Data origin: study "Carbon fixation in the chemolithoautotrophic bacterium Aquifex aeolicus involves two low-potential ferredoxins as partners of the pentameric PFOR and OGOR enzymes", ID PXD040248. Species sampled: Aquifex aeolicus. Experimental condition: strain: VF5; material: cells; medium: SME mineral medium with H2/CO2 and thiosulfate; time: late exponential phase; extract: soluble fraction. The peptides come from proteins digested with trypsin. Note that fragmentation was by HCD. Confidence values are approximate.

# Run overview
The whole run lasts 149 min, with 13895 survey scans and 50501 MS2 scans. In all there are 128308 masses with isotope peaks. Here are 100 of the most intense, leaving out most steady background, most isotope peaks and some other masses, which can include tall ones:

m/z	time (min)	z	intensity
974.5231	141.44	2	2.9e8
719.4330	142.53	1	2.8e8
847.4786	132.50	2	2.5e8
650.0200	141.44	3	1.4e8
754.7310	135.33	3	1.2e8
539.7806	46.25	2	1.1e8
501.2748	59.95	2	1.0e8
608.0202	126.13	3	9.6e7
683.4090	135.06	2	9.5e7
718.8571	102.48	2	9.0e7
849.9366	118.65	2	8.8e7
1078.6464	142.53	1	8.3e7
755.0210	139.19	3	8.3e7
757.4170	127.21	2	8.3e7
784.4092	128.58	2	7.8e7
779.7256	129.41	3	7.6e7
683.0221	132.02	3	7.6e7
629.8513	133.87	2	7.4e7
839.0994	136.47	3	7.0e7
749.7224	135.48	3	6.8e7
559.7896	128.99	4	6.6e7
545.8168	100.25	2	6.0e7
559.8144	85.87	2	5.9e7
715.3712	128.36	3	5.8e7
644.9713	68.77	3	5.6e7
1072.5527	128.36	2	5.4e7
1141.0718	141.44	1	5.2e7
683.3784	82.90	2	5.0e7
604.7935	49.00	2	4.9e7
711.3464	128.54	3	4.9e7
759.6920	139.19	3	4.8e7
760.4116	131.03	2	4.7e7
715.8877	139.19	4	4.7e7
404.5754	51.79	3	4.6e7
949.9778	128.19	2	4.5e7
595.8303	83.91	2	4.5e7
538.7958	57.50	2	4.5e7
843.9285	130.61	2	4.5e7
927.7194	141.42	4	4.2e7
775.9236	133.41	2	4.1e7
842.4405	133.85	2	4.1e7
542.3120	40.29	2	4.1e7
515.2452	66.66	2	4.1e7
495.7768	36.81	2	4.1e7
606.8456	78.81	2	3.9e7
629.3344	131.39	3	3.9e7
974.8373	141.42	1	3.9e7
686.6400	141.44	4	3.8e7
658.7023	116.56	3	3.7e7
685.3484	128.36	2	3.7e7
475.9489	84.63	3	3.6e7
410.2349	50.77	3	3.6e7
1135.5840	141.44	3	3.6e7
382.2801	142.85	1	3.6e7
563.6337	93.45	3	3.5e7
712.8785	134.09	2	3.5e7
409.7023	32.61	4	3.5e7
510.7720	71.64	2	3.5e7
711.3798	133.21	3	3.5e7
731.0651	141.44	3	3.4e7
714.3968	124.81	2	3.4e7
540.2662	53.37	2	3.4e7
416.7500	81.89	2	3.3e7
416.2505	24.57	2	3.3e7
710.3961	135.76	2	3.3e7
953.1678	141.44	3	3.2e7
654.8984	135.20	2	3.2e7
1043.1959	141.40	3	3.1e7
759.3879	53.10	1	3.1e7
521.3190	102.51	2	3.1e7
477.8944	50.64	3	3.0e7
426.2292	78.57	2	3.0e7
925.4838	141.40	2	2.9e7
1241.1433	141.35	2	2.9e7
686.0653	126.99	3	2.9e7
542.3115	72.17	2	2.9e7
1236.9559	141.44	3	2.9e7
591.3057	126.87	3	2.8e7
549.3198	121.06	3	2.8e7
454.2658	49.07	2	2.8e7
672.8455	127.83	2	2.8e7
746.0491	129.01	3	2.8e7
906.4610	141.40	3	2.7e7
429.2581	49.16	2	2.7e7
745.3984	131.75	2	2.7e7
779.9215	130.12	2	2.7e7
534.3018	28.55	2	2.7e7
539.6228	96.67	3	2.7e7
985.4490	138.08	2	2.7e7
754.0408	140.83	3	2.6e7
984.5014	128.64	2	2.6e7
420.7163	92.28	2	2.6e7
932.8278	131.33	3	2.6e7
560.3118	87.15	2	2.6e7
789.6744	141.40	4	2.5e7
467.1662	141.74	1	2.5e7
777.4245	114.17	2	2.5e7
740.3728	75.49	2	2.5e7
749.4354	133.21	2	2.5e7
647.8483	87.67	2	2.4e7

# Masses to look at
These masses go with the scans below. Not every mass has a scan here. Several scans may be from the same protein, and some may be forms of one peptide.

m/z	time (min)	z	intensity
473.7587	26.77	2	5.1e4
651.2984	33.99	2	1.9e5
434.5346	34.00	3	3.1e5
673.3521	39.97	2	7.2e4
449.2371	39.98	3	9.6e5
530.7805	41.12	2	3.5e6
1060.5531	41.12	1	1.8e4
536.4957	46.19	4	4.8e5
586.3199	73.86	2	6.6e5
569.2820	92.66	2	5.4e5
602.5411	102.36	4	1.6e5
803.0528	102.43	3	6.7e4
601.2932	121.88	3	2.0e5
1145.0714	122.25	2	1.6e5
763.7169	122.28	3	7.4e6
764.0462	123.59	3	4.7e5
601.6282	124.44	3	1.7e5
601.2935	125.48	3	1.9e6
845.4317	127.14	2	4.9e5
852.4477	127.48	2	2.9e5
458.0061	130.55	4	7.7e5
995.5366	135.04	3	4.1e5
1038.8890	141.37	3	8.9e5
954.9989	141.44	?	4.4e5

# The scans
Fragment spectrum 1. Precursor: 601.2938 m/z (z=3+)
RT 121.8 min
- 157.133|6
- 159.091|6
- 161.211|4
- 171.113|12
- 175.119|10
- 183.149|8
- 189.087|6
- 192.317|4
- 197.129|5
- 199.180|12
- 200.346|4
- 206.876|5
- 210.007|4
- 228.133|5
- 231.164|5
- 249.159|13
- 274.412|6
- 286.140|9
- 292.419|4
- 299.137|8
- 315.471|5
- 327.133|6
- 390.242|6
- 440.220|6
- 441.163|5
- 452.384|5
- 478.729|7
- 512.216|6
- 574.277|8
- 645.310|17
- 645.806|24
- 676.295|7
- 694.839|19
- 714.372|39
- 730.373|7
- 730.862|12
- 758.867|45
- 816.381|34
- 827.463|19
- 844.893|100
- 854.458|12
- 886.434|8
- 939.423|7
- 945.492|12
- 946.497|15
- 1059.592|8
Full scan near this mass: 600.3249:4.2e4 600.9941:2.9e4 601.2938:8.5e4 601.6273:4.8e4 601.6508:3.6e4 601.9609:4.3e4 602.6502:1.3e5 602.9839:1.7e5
Sequence: LGN[Deamidated]GAVFWGREEFYR
Certainty: high, 99%
Ion assignments: 159.091 immonium W | 171.113 b2 | 175.119 y1 | 228.133 int. GAV | 286.140 b3 | 299.137 y4-NH3++ | 478.729 y7++ | 645.310 y9++ | 645.806 y9++ isotope | 694.839 y10++ | 758.867 y12++ | 816.381 y13++ | 844.893 y14++ | 939.423 y7-NH3

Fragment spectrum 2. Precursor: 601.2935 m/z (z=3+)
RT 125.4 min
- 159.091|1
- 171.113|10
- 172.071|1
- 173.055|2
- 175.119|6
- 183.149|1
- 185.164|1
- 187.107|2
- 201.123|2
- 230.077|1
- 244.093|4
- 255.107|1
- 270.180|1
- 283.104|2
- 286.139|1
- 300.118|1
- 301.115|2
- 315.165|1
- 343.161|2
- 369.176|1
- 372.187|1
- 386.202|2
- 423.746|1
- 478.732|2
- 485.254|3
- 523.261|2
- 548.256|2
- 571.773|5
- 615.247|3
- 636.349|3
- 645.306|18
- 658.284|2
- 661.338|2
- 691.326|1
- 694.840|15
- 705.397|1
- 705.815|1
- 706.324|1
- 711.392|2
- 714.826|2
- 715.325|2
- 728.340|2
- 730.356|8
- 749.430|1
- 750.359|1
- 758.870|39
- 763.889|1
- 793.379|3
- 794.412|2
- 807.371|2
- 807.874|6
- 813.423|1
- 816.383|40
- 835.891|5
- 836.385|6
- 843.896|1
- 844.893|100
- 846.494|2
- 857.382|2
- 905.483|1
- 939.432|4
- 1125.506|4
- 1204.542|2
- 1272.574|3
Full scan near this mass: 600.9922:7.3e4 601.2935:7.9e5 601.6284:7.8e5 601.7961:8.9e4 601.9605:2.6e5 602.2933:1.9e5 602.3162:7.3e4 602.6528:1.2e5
The same precursor as scan 1, but 4 min later. The peaks in common include scan 1's b3, y1, y7++, y9++, y10++, y12++, y13++ and y14++.
Sequence: LGN[Deamidated]GAVFWGREEFYR
Certainty: high, 99%
Ion assignments: 159.091 immonium W | 171.113 b2 | 173.055 int. GN[Deamidated] | 175.119 y1 | 230.077 int. GN[Deamidated]G | 244.093 int. N[Deamidated]GA | 286.139 b3 | 301.115 int. GN[Deamidated]GA | 315.165 a4 | 343.161 b4 | 478.732 y7++ | 485.254 y3 | 571.773 y8++ | 645.306 y9++ | 694.840 y10++ | 730.356 y11++ | 750.359 y12-NH3++ | 758.870 y12++ | 807.371 y13-H2O++ | 807.874 y13-NH3++ | 816.383 y13++ | 835.891 y14-H2O++ | 836.385 y14-NH3++ | 844.893 y14++ | 939.432 y7-NH3 | 1125.506 y8-NH3 | 1272.574 y9-NH3

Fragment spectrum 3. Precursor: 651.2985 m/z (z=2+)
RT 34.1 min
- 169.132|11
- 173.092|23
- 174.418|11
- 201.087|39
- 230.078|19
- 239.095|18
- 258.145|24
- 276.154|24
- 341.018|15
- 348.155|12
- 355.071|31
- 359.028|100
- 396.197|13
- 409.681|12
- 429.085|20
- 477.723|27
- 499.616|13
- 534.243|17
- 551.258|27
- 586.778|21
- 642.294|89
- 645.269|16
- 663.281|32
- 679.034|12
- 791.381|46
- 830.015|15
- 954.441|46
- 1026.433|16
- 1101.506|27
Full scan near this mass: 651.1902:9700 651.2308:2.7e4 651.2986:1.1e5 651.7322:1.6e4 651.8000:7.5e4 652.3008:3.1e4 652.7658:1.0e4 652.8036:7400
Sequence: EAFYKEEEEK
Certainty: high, 99%
Ion assignments: 173.092 a2 | 201.087 b2 | 258.145 y2-H2O | 276.154 y2 | 348.155 b3 | 396.197 y6++ | 477.723 y7++ | 534.243 y4 | 551.258 y8++ | 586.778 y9++ | 642.294 parent-H2O++ | 645.269 y5-H2O | 663.281 y5 | 791.381 y6 | 954.441 y7 | 1026.433 b8 | 1101.506 y8

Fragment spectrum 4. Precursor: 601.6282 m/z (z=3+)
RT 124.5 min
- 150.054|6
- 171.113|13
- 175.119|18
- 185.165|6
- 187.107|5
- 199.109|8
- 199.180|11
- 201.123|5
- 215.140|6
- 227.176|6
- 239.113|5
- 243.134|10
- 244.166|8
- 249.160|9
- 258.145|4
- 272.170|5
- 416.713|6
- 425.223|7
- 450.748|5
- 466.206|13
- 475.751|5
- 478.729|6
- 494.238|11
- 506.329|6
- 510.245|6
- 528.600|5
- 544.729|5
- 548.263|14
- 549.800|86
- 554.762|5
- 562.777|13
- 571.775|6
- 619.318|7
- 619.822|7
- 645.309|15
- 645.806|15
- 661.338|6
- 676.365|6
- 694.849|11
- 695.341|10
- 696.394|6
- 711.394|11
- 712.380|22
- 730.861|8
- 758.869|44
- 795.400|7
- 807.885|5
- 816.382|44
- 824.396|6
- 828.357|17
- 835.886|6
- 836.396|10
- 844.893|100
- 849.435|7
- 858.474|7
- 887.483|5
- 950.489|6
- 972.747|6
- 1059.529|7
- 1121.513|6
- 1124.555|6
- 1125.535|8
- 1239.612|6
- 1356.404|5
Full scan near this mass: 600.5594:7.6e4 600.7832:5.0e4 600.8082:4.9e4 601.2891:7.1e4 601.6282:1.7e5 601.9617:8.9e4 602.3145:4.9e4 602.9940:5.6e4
Sequence: LGN[Deamidated]GAVFWGREEFYR selected as M+1
Certainty: fairly high, 90%
Ion assignments: 171.113 b2 | 175.119 y1 | 258.145 a3 | 478.729 y7++ | 562.777 y8-H2O++ | 571.775 y8++ | 645.309 y9++ | 645.806 y9++ isotope | 694.849 y10++ | 758.869 y12++ | 807.885 y13-NH3++ | 816.382 y13++ | 835.886 y14-H2O++ | 836.396 y14-NH3++ | 844.893 y14++ | 1059.529 b10

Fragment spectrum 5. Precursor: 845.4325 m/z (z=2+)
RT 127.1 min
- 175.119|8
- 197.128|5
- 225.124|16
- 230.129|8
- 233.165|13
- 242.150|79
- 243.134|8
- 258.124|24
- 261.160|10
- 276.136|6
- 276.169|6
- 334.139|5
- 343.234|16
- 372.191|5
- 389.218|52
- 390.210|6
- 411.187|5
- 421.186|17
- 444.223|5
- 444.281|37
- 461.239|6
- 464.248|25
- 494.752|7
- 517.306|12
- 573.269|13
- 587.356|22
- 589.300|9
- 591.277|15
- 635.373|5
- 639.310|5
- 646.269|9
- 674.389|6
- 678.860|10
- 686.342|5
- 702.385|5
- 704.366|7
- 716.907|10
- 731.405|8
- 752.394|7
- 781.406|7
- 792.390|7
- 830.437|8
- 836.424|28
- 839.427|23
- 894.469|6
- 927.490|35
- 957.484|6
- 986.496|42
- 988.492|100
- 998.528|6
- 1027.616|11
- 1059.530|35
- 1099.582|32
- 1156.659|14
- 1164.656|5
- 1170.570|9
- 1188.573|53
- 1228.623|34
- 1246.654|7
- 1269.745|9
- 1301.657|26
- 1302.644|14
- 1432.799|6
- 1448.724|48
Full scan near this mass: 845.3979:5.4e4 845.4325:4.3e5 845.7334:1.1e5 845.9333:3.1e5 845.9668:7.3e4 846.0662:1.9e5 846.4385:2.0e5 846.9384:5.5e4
Sequence: IQFIEAPC[Carbamidomethyl]GSPFPVK
Certainty: fairly high, 90%
Ion assignments: 197.128 int. PV | 225.124 b2-NH3 | 233.165 int. FI-CO | 242.150 b2 | 243.134 int. IE | 261.160 int. FI | 276.136 int. QF | 343.234 y3 | 372.191 b3-NH3 | 389.218 b3 | 461.239 int. FIEA | 494.752 y9++ | 587.356 y5 | 646.269 int. PC[Carbamidomethyl]GSPF | 674.389 y6 | 702.385 b6 | 731.405 y7 | 988.492 y9 | 1059.530 y10 | 1170.570 y11-H2O | 1188.573 y11 | 1301.657 y12 | 1448.724 y13

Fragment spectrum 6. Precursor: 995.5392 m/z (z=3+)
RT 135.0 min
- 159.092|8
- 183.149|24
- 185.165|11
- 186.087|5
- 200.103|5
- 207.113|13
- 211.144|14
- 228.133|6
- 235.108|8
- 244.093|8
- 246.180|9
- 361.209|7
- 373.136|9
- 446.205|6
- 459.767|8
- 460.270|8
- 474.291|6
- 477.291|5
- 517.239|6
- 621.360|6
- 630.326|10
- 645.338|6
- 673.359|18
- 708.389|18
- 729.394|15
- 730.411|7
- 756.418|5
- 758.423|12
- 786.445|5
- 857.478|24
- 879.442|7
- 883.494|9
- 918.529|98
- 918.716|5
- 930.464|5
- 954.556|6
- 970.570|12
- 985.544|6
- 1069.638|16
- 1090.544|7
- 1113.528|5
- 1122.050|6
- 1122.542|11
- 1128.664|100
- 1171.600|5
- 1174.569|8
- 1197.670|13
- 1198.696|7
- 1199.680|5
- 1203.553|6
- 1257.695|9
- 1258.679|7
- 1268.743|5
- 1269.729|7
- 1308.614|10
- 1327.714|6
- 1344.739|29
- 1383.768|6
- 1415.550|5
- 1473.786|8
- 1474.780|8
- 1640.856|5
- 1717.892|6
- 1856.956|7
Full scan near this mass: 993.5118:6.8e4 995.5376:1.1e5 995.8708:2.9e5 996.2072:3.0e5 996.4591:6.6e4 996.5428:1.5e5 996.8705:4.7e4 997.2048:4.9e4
Sequence: LVKPGQYALVQANEESEPIPLSFLDVK
Certainty: high, 99%
Ion assignments: 185.165 a2 | 186.087 int. GQ | 200.103 int. QA | 207.113 int. YA-CO | 211.144 b4-NH3++ | 228.133 int. VQ | 235.108 int. YA | 244.093 int. NE | 246.180 y2 | 361.209 y3 | 373.136 int. NEE | 446.205 int. PGQY | 459.767 y8++ | 460.270 y8++ isotope | 474.291 y4 | 517.239 int. PGQYA | 621.360 y5 | 630.326 int. PGQYAL | 673.359 int. PLSFLD | 708.389 y6 | 756.418 b14++ | 786.445 b7 | 857.478 b8 | 918.529 y8 | 970.570 b9 | 1069.638 b10 | 1128.664 y10 | 1257.695 y11 | 1268.743 b12 | 1327.714 y12-NH3 | 1344.739 y12 | 1473.786 y13 | 1474.780 y13 isotope | 1640.856 b15 | 1856.956 b17

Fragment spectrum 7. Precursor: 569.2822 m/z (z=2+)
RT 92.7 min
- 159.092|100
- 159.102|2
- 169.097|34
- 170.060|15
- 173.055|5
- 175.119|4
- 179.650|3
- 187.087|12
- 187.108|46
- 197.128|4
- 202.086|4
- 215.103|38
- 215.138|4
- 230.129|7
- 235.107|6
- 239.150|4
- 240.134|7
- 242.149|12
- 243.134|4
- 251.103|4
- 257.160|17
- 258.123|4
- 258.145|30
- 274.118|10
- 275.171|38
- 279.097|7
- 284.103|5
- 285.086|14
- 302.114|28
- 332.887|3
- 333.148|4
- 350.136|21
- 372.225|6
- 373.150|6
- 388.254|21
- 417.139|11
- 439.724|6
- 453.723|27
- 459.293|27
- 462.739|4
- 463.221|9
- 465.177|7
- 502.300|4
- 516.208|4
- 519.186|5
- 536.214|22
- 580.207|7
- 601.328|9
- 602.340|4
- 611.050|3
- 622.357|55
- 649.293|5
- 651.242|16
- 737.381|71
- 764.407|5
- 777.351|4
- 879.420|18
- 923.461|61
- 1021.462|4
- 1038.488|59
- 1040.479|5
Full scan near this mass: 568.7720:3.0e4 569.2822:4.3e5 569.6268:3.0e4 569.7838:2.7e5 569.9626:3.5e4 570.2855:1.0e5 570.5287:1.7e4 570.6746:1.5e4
Sequence: VDWDYAIQK
Certainty: high, 99%
Ion assignments: 159.092 immonium W | 187.108 a2 | 215.103 b2 | 235.107 int. YA | 242.149 int. IQ | 251.103 int. DY-CO | 257.160 y2-H2O | 258.145 y2-NH3 | 274.118 int. DW-CO | 275.171 y2 | 279.097 int. DY | 302.114 int. DW | 350.136 int. DYA | 388.254 y3 | 417.139 int. DWD | 453.723 y7-NH3++ | 459.293 y4 | 463.221 int. DYAI | 465.177 int. WDY | 516.208 b4 | 536.214 int. WDYA | 580.207 int. DWDY | 622.357 y5 | 737.381 y6 | 923.461 y7 | 1021.462 y8-NH3 | 1038.488 y8

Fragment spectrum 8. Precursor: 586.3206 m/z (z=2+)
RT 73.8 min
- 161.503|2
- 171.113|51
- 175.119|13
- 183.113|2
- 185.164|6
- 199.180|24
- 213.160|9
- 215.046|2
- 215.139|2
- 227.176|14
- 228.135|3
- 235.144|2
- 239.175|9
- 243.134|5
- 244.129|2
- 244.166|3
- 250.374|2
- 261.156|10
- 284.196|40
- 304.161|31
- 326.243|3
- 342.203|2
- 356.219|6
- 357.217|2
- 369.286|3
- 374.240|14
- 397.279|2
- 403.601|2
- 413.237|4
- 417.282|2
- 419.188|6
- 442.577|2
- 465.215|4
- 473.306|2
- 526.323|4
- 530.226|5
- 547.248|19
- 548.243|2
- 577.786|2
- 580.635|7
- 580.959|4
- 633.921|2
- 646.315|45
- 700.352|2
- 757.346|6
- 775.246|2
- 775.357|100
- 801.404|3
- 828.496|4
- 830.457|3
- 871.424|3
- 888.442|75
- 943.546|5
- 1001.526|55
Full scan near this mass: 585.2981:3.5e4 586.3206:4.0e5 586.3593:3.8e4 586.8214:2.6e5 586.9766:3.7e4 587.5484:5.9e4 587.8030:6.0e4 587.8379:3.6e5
Sequence: AVLLEVQDER
Certainty: high, 99%
Ion assignments: 171.113 b2 | 175.119 y1 | 185.164 int. VL-CO | 199.180 int. LL-CO | 213.160 int. VL | 215.139 int. LE-CO | 227.176 int. LL | 228.135 int. VQ | 243.134 int. LE | 284.196 b3 | 304.161 y2 | 326.243 int. VLL | 342.203 int. LEV | 356.219 int. LLE | 369.286 a4 | 397.279 b4 | 419.188 y3 | 526.323 b5 | 547.248 y4 | 646.315 y5 | 757.346 y6-H2O | 775.357 y6 | 888.442 y7 | 1001.526 y8

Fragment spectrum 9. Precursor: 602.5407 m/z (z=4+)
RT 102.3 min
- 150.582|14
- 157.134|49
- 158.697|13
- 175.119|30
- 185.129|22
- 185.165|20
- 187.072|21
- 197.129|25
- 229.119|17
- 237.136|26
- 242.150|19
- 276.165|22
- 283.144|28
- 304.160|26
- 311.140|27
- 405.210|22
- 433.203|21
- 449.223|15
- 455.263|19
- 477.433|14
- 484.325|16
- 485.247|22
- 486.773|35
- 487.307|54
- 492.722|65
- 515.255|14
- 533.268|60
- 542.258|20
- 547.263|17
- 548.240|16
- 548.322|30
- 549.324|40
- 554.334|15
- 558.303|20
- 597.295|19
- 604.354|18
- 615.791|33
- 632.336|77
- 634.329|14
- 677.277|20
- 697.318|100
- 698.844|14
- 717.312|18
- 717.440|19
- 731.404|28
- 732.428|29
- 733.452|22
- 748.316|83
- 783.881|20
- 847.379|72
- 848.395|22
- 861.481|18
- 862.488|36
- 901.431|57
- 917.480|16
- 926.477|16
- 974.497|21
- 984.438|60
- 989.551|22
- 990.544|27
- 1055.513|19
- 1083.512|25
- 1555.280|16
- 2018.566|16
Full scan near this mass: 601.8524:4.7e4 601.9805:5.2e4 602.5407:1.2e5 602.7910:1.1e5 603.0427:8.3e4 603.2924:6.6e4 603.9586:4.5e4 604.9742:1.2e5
Sequence: ALKEESNEIYFVHVAEDEER
Certainty: high, 99%
Ion assignments: 157.134 a2 | 175.119 y1 | 185.129 b2 | 304.160 y2 | 433.203 y3 | 492.722 y8++ | 542.258 y9++ | 547.263 int. YFVH | 548.240 y4 | 615.791 y10++ | 677.277 y5 | 697.318 y11++ | 748.316 y6 | 847.379 y7 | 901.431 b8 | 984.438 y8 | 1083.512 y9

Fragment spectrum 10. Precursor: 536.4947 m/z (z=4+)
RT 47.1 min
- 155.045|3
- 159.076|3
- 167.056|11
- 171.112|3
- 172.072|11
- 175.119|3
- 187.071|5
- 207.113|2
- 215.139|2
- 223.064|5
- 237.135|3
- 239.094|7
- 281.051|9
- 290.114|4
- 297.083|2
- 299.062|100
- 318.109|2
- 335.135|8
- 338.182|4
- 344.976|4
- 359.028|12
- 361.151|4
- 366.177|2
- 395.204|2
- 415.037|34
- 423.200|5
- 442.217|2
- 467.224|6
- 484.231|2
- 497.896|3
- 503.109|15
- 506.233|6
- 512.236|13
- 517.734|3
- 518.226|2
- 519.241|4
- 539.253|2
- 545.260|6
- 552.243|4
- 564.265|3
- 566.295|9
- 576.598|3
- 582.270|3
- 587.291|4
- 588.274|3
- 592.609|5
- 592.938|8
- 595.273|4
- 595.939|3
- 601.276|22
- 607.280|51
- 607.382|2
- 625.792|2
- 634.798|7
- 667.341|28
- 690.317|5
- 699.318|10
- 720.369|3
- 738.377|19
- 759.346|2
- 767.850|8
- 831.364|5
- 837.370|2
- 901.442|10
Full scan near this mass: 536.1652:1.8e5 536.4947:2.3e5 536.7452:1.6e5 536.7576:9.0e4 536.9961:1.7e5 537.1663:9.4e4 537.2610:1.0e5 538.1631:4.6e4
Sequence: no reliable match

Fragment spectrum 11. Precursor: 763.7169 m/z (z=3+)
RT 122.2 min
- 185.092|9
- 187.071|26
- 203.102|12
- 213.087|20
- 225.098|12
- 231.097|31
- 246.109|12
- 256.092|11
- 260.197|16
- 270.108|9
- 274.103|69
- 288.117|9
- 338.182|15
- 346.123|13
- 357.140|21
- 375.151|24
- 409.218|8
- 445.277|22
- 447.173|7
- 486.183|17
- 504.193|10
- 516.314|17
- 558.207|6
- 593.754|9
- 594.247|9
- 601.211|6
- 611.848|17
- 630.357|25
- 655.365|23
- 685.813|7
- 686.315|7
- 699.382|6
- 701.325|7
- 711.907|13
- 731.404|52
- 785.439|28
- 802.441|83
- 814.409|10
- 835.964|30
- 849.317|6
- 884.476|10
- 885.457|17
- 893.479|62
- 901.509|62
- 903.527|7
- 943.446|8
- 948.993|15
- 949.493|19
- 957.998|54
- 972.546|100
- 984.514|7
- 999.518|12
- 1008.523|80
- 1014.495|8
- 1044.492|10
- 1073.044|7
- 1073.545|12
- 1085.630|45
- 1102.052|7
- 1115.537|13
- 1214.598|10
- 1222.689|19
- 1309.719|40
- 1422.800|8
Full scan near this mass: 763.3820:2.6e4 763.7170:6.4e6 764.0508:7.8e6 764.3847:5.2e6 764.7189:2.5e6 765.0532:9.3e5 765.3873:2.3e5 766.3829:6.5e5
Sequence: SGETEDTFISHLAVATNAGQIK
Certainty: high, 99%
Ion assignments: 187.071 int. GE | 203.102 int. ET-CO | 213.087 int. ET-H2O | 225.098 int. SH | 231.097 int. ET | 246.109 a3 | 256.092 b3-H2O | 260.197 y2 | 270.108 int. GET-H2O | 274.103 b3 | 288.117 int. GET | 338.182 int. ISH | 346.123 int. TED | 357.140 b4-H2O | 375.151 b4 | 409.218 int. SHLA | 445.277 y4 | 447.173 int. TEDT | 486.183 b5-H2O | 504.193 b5 | 516.314 y5 | 593.754 b11-H2O++ | 601.211 b6-H2O | 611.848 y12++ | 630.357 y6 | 655.365 y13++ | 685.813 b13-H2O++ | 686.315 b13-H2O++ isotope | 711.907 y14++ | 731.404 y7 | 785.439 y15++ | 802.441 y8 | 835.964 y16++ | 884.476 y9-NH3 | 893.479 y17++ | 901.509 y9 | 948.993 y18-H2O++ | 949.493 y18-NH3++ | 957.998 y18++ | 972.546 y10 | 999.518 y19-H2O++ | 1008.523 y19++ | 1073.044 y20++ | 1073.545 y20++ isotope | 1085.630 y11 | 1222.689 y12 | 1309.719 y13 | 1422.800 y14

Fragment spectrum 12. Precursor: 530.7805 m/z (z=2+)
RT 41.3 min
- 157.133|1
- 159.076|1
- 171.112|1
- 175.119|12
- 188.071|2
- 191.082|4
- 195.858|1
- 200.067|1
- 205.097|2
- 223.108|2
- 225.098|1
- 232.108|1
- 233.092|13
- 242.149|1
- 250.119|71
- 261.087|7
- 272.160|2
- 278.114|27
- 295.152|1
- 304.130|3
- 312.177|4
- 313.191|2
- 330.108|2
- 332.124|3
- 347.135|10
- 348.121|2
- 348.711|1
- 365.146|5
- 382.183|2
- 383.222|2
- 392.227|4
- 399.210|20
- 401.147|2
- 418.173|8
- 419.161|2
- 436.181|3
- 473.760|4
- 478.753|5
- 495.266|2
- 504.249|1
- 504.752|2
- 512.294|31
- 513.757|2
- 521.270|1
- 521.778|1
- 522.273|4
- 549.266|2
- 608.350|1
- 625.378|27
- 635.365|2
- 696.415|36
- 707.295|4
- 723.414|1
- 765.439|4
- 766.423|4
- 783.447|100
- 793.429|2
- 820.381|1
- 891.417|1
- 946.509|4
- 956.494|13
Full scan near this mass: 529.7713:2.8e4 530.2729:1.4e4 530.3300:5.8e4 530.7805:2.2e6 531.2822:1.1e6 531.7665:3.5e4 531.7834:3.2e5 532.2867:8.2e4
Sequence: NYSAIISHR
Certainty: high, 99%
Ion assignments: 159.076 int. SA | 175.119 y1 | 225.098 int. SH | 250.119 a2 | 261.087 b2-NH3 | 272.160 int. SAI | 278.114 b2 | 295.152 y2-NH3 | 312.177 y2 | 313.191 y5++ | 347.135 b3-H2O | 348.121 b3-NH3 | 348.711 y6++ | 365.146 b3 | 382.183 y3-NH3 | 383.222 y7-H2O++ | 392.227 y7++ | 399.210 y3 | 418.173 b4-H2O | 436.181 b4 | 473.760 y8++ | 495.266 y4-NH3 | 512.294 y4 | 521.270 a5 | 521.778 parent-H2O++ | 522.273 parent-NH3++ | 549.266 b5 | 608.350 y5-NH3 | 625.378 y5 | 696.415 y6 | 765.439 y7-H2O | 766.423 y7-NH3 | 783.447 y7 | 946.509 y8

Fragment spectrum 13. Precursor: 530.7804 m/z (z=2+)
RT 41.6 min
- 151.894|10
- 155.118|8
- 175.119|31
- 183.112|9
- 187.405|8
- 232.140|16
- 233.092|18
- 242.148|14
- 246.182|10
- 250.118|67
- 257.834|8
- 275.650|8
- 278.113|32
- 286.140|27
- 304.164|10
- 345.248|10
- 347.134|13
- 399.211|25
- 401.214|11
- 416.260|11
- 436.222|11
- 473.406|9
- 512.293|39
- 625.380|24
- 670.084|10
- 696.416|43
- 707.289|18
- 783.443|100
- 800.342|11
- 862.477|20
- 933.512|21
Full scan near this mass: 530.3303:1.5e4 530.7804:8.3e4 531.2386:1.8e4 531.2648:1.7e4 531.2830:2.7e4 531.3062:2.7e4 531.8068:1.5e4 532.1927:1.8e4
The same precursor as scan 12 and at about the same time. Shared peaks include that scan's b2, y1, y3, y4, y5, y6 and y7.
Sequence: NYSAIISHR
Certainty: high, 99%
Ion assignments: 175.119 y1 | 250.118 a2 | 278.113 b2 | 347.134 b3-H2O | 399.211 y3 | 512.293 y4 | 625.380 y5 | 696.416 y6 | 783.443 y7

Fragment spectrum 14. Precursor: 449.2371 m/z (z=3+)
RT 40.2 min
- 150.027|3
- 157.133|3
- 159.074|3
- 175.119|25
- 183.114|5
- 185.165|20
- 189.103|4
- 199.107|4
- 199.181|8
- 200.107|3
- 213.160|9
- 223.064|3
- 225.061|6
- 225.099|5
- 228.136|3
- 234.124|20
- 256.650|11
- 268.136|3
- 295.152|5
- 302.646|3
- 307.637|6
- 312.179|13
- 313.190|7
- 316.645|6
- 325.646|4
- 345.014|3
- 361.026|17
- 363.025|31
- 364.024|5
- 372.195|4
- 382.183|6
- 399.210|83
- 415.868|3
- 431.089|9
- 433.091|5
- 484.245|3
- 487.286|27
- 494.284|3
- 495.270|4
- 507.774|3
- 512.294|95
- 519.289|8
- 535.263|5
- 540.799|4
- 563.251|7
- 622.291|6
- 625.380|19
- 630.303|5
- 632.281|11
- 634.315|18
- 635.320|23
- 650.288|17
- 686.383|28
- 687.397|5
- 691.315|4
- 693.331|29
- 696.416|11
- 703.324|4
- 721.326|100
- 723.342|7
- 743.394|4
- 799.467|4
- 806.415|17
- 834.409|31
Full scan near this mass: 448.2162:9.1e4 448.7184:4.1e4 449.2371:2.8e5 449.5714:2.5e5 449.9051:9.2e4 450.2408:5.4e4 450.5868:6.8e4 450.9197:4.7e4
Relative to scan 12, this peptide measures about 285.14 Da heavier. Recurring here: that scan's y1, y2, y3, y4, y5, y5++ and y6. Moved by the same mass: scan 12's b2 to 563.251 (b4 here), b3 to 650.288 (b5 here), b4 to 721.326 (b6 here), b5 to 834.409 (b7 here).
Sequence: ERNYSAIISHR
Certainty: high, 99%
Ion assignments: 159.074 int. SA | 175.119 y1 | 200.107 y3++ | 225.099 int. SH | 256.650 y4++ | 268.136 b2-H2O | 295.152 y2-NH3 | 312.179 y2 | 313.190 y5++ | 316.645 b5-H2O++ | 325.646 b5++ | 372.195 a3 | 382.183 b3-H2O | 399.210 y3 | 494.284 y4-H2O | 495.270 y4-NH3 | 512.294 y4 | 535.263 a4 | 563.251 b4 | 622.291 a5 | 625.380 y5 | 632.281 b5-H2O | 650.288 b5 | 693.331 a6 | 696.416 y6 | 703.324 b6-H2O | 721.326 b6 | 806.415 a7 | 834.409 b7

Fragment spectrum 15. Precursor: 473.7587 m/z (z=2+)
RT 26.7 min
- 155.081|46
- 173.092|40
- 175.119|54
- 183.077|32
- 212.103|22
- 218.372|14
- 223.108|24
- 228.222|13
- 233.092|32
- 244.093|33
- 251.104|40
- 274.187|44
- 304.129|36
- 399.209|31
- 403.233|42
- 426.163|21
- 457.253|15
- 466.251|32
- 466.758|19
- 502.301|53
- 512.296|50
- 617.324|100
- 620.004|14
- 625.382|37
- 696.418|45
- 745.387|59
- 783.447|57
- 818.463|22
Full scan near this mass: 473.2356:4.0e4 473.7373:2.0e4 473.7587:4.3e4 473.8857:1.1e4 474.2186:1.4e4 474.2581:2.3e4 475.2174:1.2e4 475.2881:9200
Relative to scan 13, this peptide measures about 114.04 Da lighter. Shared peaks include that scan's y1, y3, y4, y5, y6 and y7.
Sequence: YSAIISHR
Certainty: high, 99%
Ion assignments: 175.119 y1 | 223.108 a2 | 233.092 b2-H2O | 251.104 b2 | 304.129 b3-H2O | 399.209 y3 | 512.296 y4 | 617.324 b6-H2O | 625.382 y5 | 696.418 y6 | 783.447 y7

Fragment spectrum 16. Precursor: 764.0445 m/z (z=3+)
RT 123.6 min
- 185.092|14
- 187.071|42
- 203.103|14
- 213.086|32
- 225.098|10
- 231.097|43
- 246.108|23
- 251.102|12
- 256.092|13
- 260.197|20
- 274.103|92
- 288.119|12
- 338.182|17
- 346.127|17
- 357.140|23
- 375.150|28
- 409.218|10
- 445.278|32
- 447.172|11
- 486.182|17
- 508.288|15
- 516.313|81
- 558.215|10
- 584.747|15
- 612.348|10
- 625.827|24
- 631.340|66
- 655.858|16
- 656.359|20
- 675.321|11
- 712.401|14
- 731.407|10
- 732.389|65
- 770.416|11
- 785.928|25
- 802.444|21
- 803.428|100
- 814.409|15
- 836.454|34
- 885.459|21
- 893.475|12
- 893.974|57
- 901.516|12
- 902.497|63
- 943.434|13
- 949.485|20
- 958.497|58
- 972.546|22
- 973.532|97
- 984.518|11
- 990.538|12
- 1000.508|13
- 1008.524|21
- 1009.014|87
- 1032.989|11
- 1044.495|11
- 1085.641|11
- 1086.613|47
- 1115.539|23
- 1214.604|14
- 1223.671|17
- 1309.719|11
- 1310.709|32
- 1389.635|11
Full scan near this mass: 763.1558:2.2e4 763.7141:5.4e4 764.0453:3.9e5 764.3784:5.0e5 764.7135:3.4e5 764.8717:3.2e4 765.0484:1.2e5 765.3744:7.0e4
Against scan 11, the neutral mass is about 0.98 Da heavier. Shared peaks include that scan's b3, b4, y2, y4 and y5. Shifted by that mass: scan 11's y6 to 631.340, y7 to 732.389, y8 to 803.428, y9 to 902.497, y10 to 973.532.
Sequence: SGETEDTFISHLAVATN[Deamidated]AGQIK
Certainty: high, 99%
Ion assignments: 187.071 int. GE | 203.103 int. ET-CO | 213.086 int. ET-H2O | 225.098 int. SH | 231.097 int. ET | 246.108 a3 | 256.092 b3-H2O | 260.197 y2 | 274.103 b3 | 288.119 int. GET | 338.182 int. ISH | 346.127 int. TED | 357.140 b4-H2O | 375.150 b4 | 409.218 int. SHLA | 445.278 y4 | 447.172 int. TEDT | 486.182 b5-H2O | 516.313 y5 | 612.348 y12++ | 631.340 y6 | 655.858 y13++ | 656.359 y13++ isotope | 712.401 y14++ | 732.389 y7 | 785.928 y15++ | 803.428 y8 | 836.454 y16++ | 885.459 y9-NH3 | 893.974 y17++ | 902.497 y9 | 943.434 b19-NH3++ | 949.485 y18-H2O++ | 958.497 y18++ | 973.532 y10 | 1000.508 y19-NH3++ | 1009.014 y19++ | 1086.613 y11 | 1223.671 y12 | 1310.709 y13

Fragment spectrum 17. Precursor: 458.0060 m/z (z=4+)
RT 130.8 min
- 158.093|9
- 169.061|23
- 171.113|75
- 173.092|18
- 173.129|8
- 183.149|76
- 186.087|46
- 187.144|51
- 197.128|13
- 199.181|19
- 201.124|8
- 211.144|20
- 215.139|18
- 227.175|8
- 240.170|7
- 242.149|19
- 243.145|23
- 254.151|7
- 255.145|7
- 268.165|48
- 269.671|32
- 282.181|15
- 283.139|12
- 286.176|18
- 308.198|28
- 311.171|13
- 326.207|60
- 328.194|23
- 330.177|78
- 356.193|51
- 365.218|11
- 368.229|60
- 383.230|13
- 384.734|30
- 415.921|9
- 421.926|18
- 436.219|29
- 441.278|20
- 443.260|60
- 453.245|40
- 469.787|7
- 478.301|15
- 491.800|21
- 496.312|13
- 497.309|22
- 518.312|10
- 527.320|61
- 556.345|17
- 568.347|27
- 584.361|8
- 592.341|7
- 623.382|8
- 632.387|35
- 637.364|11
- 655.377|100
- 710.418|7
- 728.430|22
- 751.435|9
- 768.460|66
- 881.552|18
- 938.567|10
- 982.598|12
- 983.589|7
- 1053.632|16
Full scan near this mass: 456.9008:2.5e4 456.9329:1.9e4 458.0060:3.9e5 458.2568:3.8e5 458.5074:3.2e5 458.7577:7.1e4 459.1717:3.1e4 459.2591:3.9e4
Sequence: no confident match

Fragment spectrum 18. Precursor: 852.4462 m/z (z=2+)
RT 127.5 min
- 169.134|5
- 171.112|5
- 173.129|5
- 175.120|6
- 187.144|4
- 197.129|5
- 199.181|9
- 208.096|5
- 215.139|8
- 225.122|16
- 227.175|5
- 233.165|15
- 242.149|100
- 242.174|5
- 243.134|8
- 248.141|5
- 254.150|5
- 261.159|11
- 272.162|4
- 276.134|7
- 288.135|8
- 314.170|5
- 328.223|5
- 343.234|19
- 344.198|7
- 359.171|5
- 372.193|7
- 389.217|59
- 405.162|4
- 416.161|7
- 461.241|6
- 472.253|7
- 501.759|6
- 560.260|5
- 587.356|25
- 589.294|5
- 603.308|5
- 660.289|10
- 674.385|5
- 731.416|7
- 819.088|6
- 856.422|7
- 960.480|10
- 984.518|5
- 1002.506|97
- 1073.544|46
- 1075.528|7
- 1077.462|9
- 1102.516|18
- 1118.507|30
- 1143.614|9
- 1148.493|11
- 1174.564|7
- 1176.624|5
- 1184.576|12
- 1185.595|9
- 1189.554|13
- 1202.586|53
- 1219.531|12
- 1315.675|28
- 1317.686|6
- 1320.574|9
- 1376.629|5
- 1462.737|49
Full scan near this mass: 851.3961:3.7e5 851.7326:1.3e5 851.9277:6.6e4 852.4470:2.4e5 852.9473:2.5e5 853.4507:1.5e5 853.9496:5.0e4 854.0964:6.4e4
Relative to scan 5, this peptide measures about 14.03 Da heavier. The peaks in common include scan 5's b2, b3, y3, y5 and y6. Shifted by that mass, divided by the ion's charge: scan 5's y9 to 1002.506, y9++ to 501.759, y10 to 1073.544, y11 to 1202.586, y12 to 1315.675.
Sequence: IQFIEAPC[Propionamide]GSPFPVK
Certainty: medium, 75%
Ion assignments: 169.134 int. PV-CO | 197.129 int. PV | 215.139 int. IE-CO | 225.122 b2-NH3 | 233.165 int. FI-CO | 242.149 b2 | 243.134 int. IE | 248.141 int. QF-CO | 261.159 int. FI | 276.134 int. QF | 314.170 int. IEA | 343.234 y3 | 344.198 int. FPV | 372.193 b3-NH3 | 389.217 b3 | 416.161 int. PC[Propionamide]GS | 461.241 int. FIEA | 501.759 y9++ | 587.356 y5 | 674.385 y6 | 1002.506 y9 | 1073.544 y10 | 1184.576 y11-H2O | 1202.586 y11 | 1315.675 y12 | 1462.737 y13

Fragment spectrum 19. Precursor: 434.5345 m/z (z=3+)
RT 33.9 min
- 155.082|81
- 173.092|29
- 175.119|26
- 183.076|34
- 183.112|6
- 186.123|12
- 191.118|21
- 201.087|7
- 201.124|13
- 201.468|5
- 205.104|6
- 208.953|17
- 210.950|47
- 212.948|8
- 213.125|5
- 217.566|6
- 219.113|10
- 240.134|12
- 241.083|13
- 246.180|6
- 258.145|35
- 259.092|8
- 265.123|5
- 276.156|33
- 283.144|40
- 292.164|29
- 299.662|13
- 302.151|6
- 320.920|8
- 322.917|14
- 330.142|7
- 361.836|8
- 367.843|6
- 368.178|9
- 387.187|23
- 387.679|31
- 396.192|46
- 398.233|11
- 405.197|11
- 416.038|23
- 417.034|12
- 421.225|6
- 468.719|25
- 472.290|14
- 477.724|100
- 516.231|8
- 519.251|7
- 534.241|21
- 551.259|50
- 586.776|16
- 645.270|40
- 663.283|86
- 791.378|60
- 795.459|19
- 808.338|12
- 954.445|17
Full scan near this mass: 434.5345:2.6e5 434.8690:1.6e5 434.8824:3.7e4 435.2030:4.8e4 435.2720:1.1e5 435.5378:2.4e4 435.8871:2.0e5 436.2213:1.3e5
The same neutral mass as scan 3, at another charge and at about the same time. The peaks in common include that scan's y4, y5, y6, y6++, y7, y7++, y8++ and y9++.
Sequence: EAFYKEEEEK
Certainty: high, 99%
Ion assignments: 173.092 a2 | 183.076 b2-H2O | 191.118 int. AF-CO | 201.087 b2 | 219.113 int. AF | 241.083 int. EE-H2O | 258.145 y2-H2O | 259.092 int. EE | 276.156 y2 | 292.164 int. YK | 330.142 b3-H2O | 367.843 y8+++ | 387.187 y3-H2O | 387.679 y6-NH3++ | 396.192 y6++ | 405.197 y3 | 468.719 y7-H2O++ | 477.724 y7++ | 516.231 y4-H2O | 534.241 y4 | 551.259 y8++ | 586.776 y9++ | 645.270 y5-H2O | 663.283 y5 | 791.378 y6 | 954.445 y7

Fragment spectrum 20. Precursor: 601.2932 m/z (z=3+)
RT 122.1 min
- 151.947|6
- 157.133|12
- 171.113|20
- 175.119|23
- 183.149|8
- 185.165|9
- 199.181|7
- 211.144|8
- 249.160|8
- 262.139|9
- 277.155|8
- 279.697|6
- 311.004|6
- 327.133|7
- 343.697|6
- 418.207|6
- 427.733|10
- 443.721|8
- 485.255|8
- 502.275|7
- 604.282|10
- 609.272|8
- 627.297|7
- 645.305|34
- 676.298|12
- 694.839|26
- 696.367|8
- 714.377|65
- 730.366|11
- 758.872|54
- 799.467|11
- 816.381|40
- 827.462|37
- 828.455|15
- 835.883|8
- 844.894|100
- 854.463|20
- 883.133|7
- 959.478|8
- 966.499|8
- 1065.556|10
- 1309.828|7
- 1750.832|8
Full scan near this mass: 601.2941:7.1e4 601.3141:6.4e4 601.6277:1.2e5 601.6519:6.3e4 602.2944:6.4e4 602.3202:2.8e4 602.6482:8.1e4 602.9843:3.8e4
Same precursor as scan 2, but 3 min earlier. Recurring here: scan 2's y1, y3, y9++, y10++, y11++, y12++, y13++ and y14++.
Sequence: LGN[Deamidated]GAVFWGREEFYR
Certainty: fairly high, 90%
Ion assignments: 171.113 b2 | 175.119 y1 | 485.255 y3 | 645.305 y9++ | 694.839 y10++ | 730.366 y11++ | 758.872 y12++ | 816.381 y13++ | 835.883 y14-H2O++ | 844.894 y14++

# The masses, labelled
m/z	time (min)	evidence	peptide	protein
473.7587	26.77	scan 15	YSAIISHR	eno
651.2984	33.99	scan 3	EAFYKEEEEK	Dihydroorotate dehydrogenase electron transfer subunit iron-sulphur cluster binding domain-containing protein (O67867)
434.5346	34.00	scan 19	EAFYKEEEEK	Dihydroorotate dehydrogenase electron transfer subunit iron-sulphur cluster binding domain-containing protein (O67867)
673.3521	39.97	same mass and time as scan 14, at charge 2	ERNYSAIISHR	eno
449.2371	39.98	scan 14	ERNYSAIISHR	eno
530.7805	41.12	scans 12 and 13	NYSAIISHR	eno
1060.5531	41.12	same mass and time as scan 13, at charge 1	NYSAIISHR	eno
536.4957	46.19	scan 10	unassigned	-
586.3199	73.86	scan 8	AVLLEVQDER	Dihydroorotate dehydrogenase electron transfer subunit iron-sulphur cluster binding domain-containing protein (O67867)
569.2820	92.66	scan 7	VDWDYAIQK	Dihydroorotate dehydrogenase electron transfer subunit iron-sulphur cluster binding domain-containing protein (O67867)
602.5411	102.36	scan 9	ALKEESNEIYFVHVAEDEER	Dihydroorotate dehydrogenase electron transfer subunit iron-sulphur cluster binding domain-containing protein (O67867)
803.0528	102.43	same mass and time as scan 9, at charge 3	ALKEESNEIYFVHVAEDEER	Dihydroorotate dehydrogenase electron transfer subunit iron-sulphur cluster binding domain-containing protein (O67867)
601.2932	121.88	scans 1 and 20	LGN[Deamidated]GAVFWGREEFYR	eno
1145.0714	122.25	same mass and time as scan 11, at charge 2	SGETEDTFISHLAVATNAGQIK	eno
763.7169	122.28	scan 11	SGETEDTFISHLAVATNAGQIK	eno
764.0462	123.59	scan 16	SGETEDTFISHLAVATN[Deamidated]AGQIK	eno
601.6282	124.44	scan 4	LGN[Deamidated]GAVFWGREEFYR selected as M+1	eno
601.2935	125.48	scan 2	LGN[Deamidated]GAVFWGREEFYR	eno
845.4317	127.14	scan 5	IQFIEAPC[Carbamidomethyl]GSPFPVK	Dihydroorotate dehydrogenase electron transfer subunit iron-sulphur cluster binding domain-containing protein (O67867)
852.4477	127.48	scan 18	IQFIEAPC[Propionamide]GSPFPVK (uncertain)	Dihydroorotate dehydrogenase electron transfer subunit iron-sulphur cluster binding domain-containing protein (O67867), if the peptide is right
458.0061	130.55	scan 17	unassigned	-
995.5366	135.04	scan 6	LVKPGQYALVQANEESEPIPLSFLDVK	Dihydroorotate dehydrogenase electron transfer subunit iron-sulphur cluster binding domain-containing protein (O67867)
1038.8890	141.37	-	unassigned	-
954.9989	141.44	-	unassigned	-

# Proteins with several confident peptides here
- Scans 1, 2, 4, 11, 12, 13, 14, 15, 16 and 20: 5 peptides of Enolase (eno, O66778). These scans cover residues 354-386 and 409-423 of its 426 residues.
- Scans 3, 5, 6, 7, 8, 9 and 19: 6 peptides of Dihydroorotate dehydrogenase electron transfer subunit iron-sulphur cluster binding domain-containing protein (aq_2098, O67867). These scans cover residues 14-23, 26-52, 78-92, 115-134 and 244-262 of its 279 residues. Scan 18 may belong here too.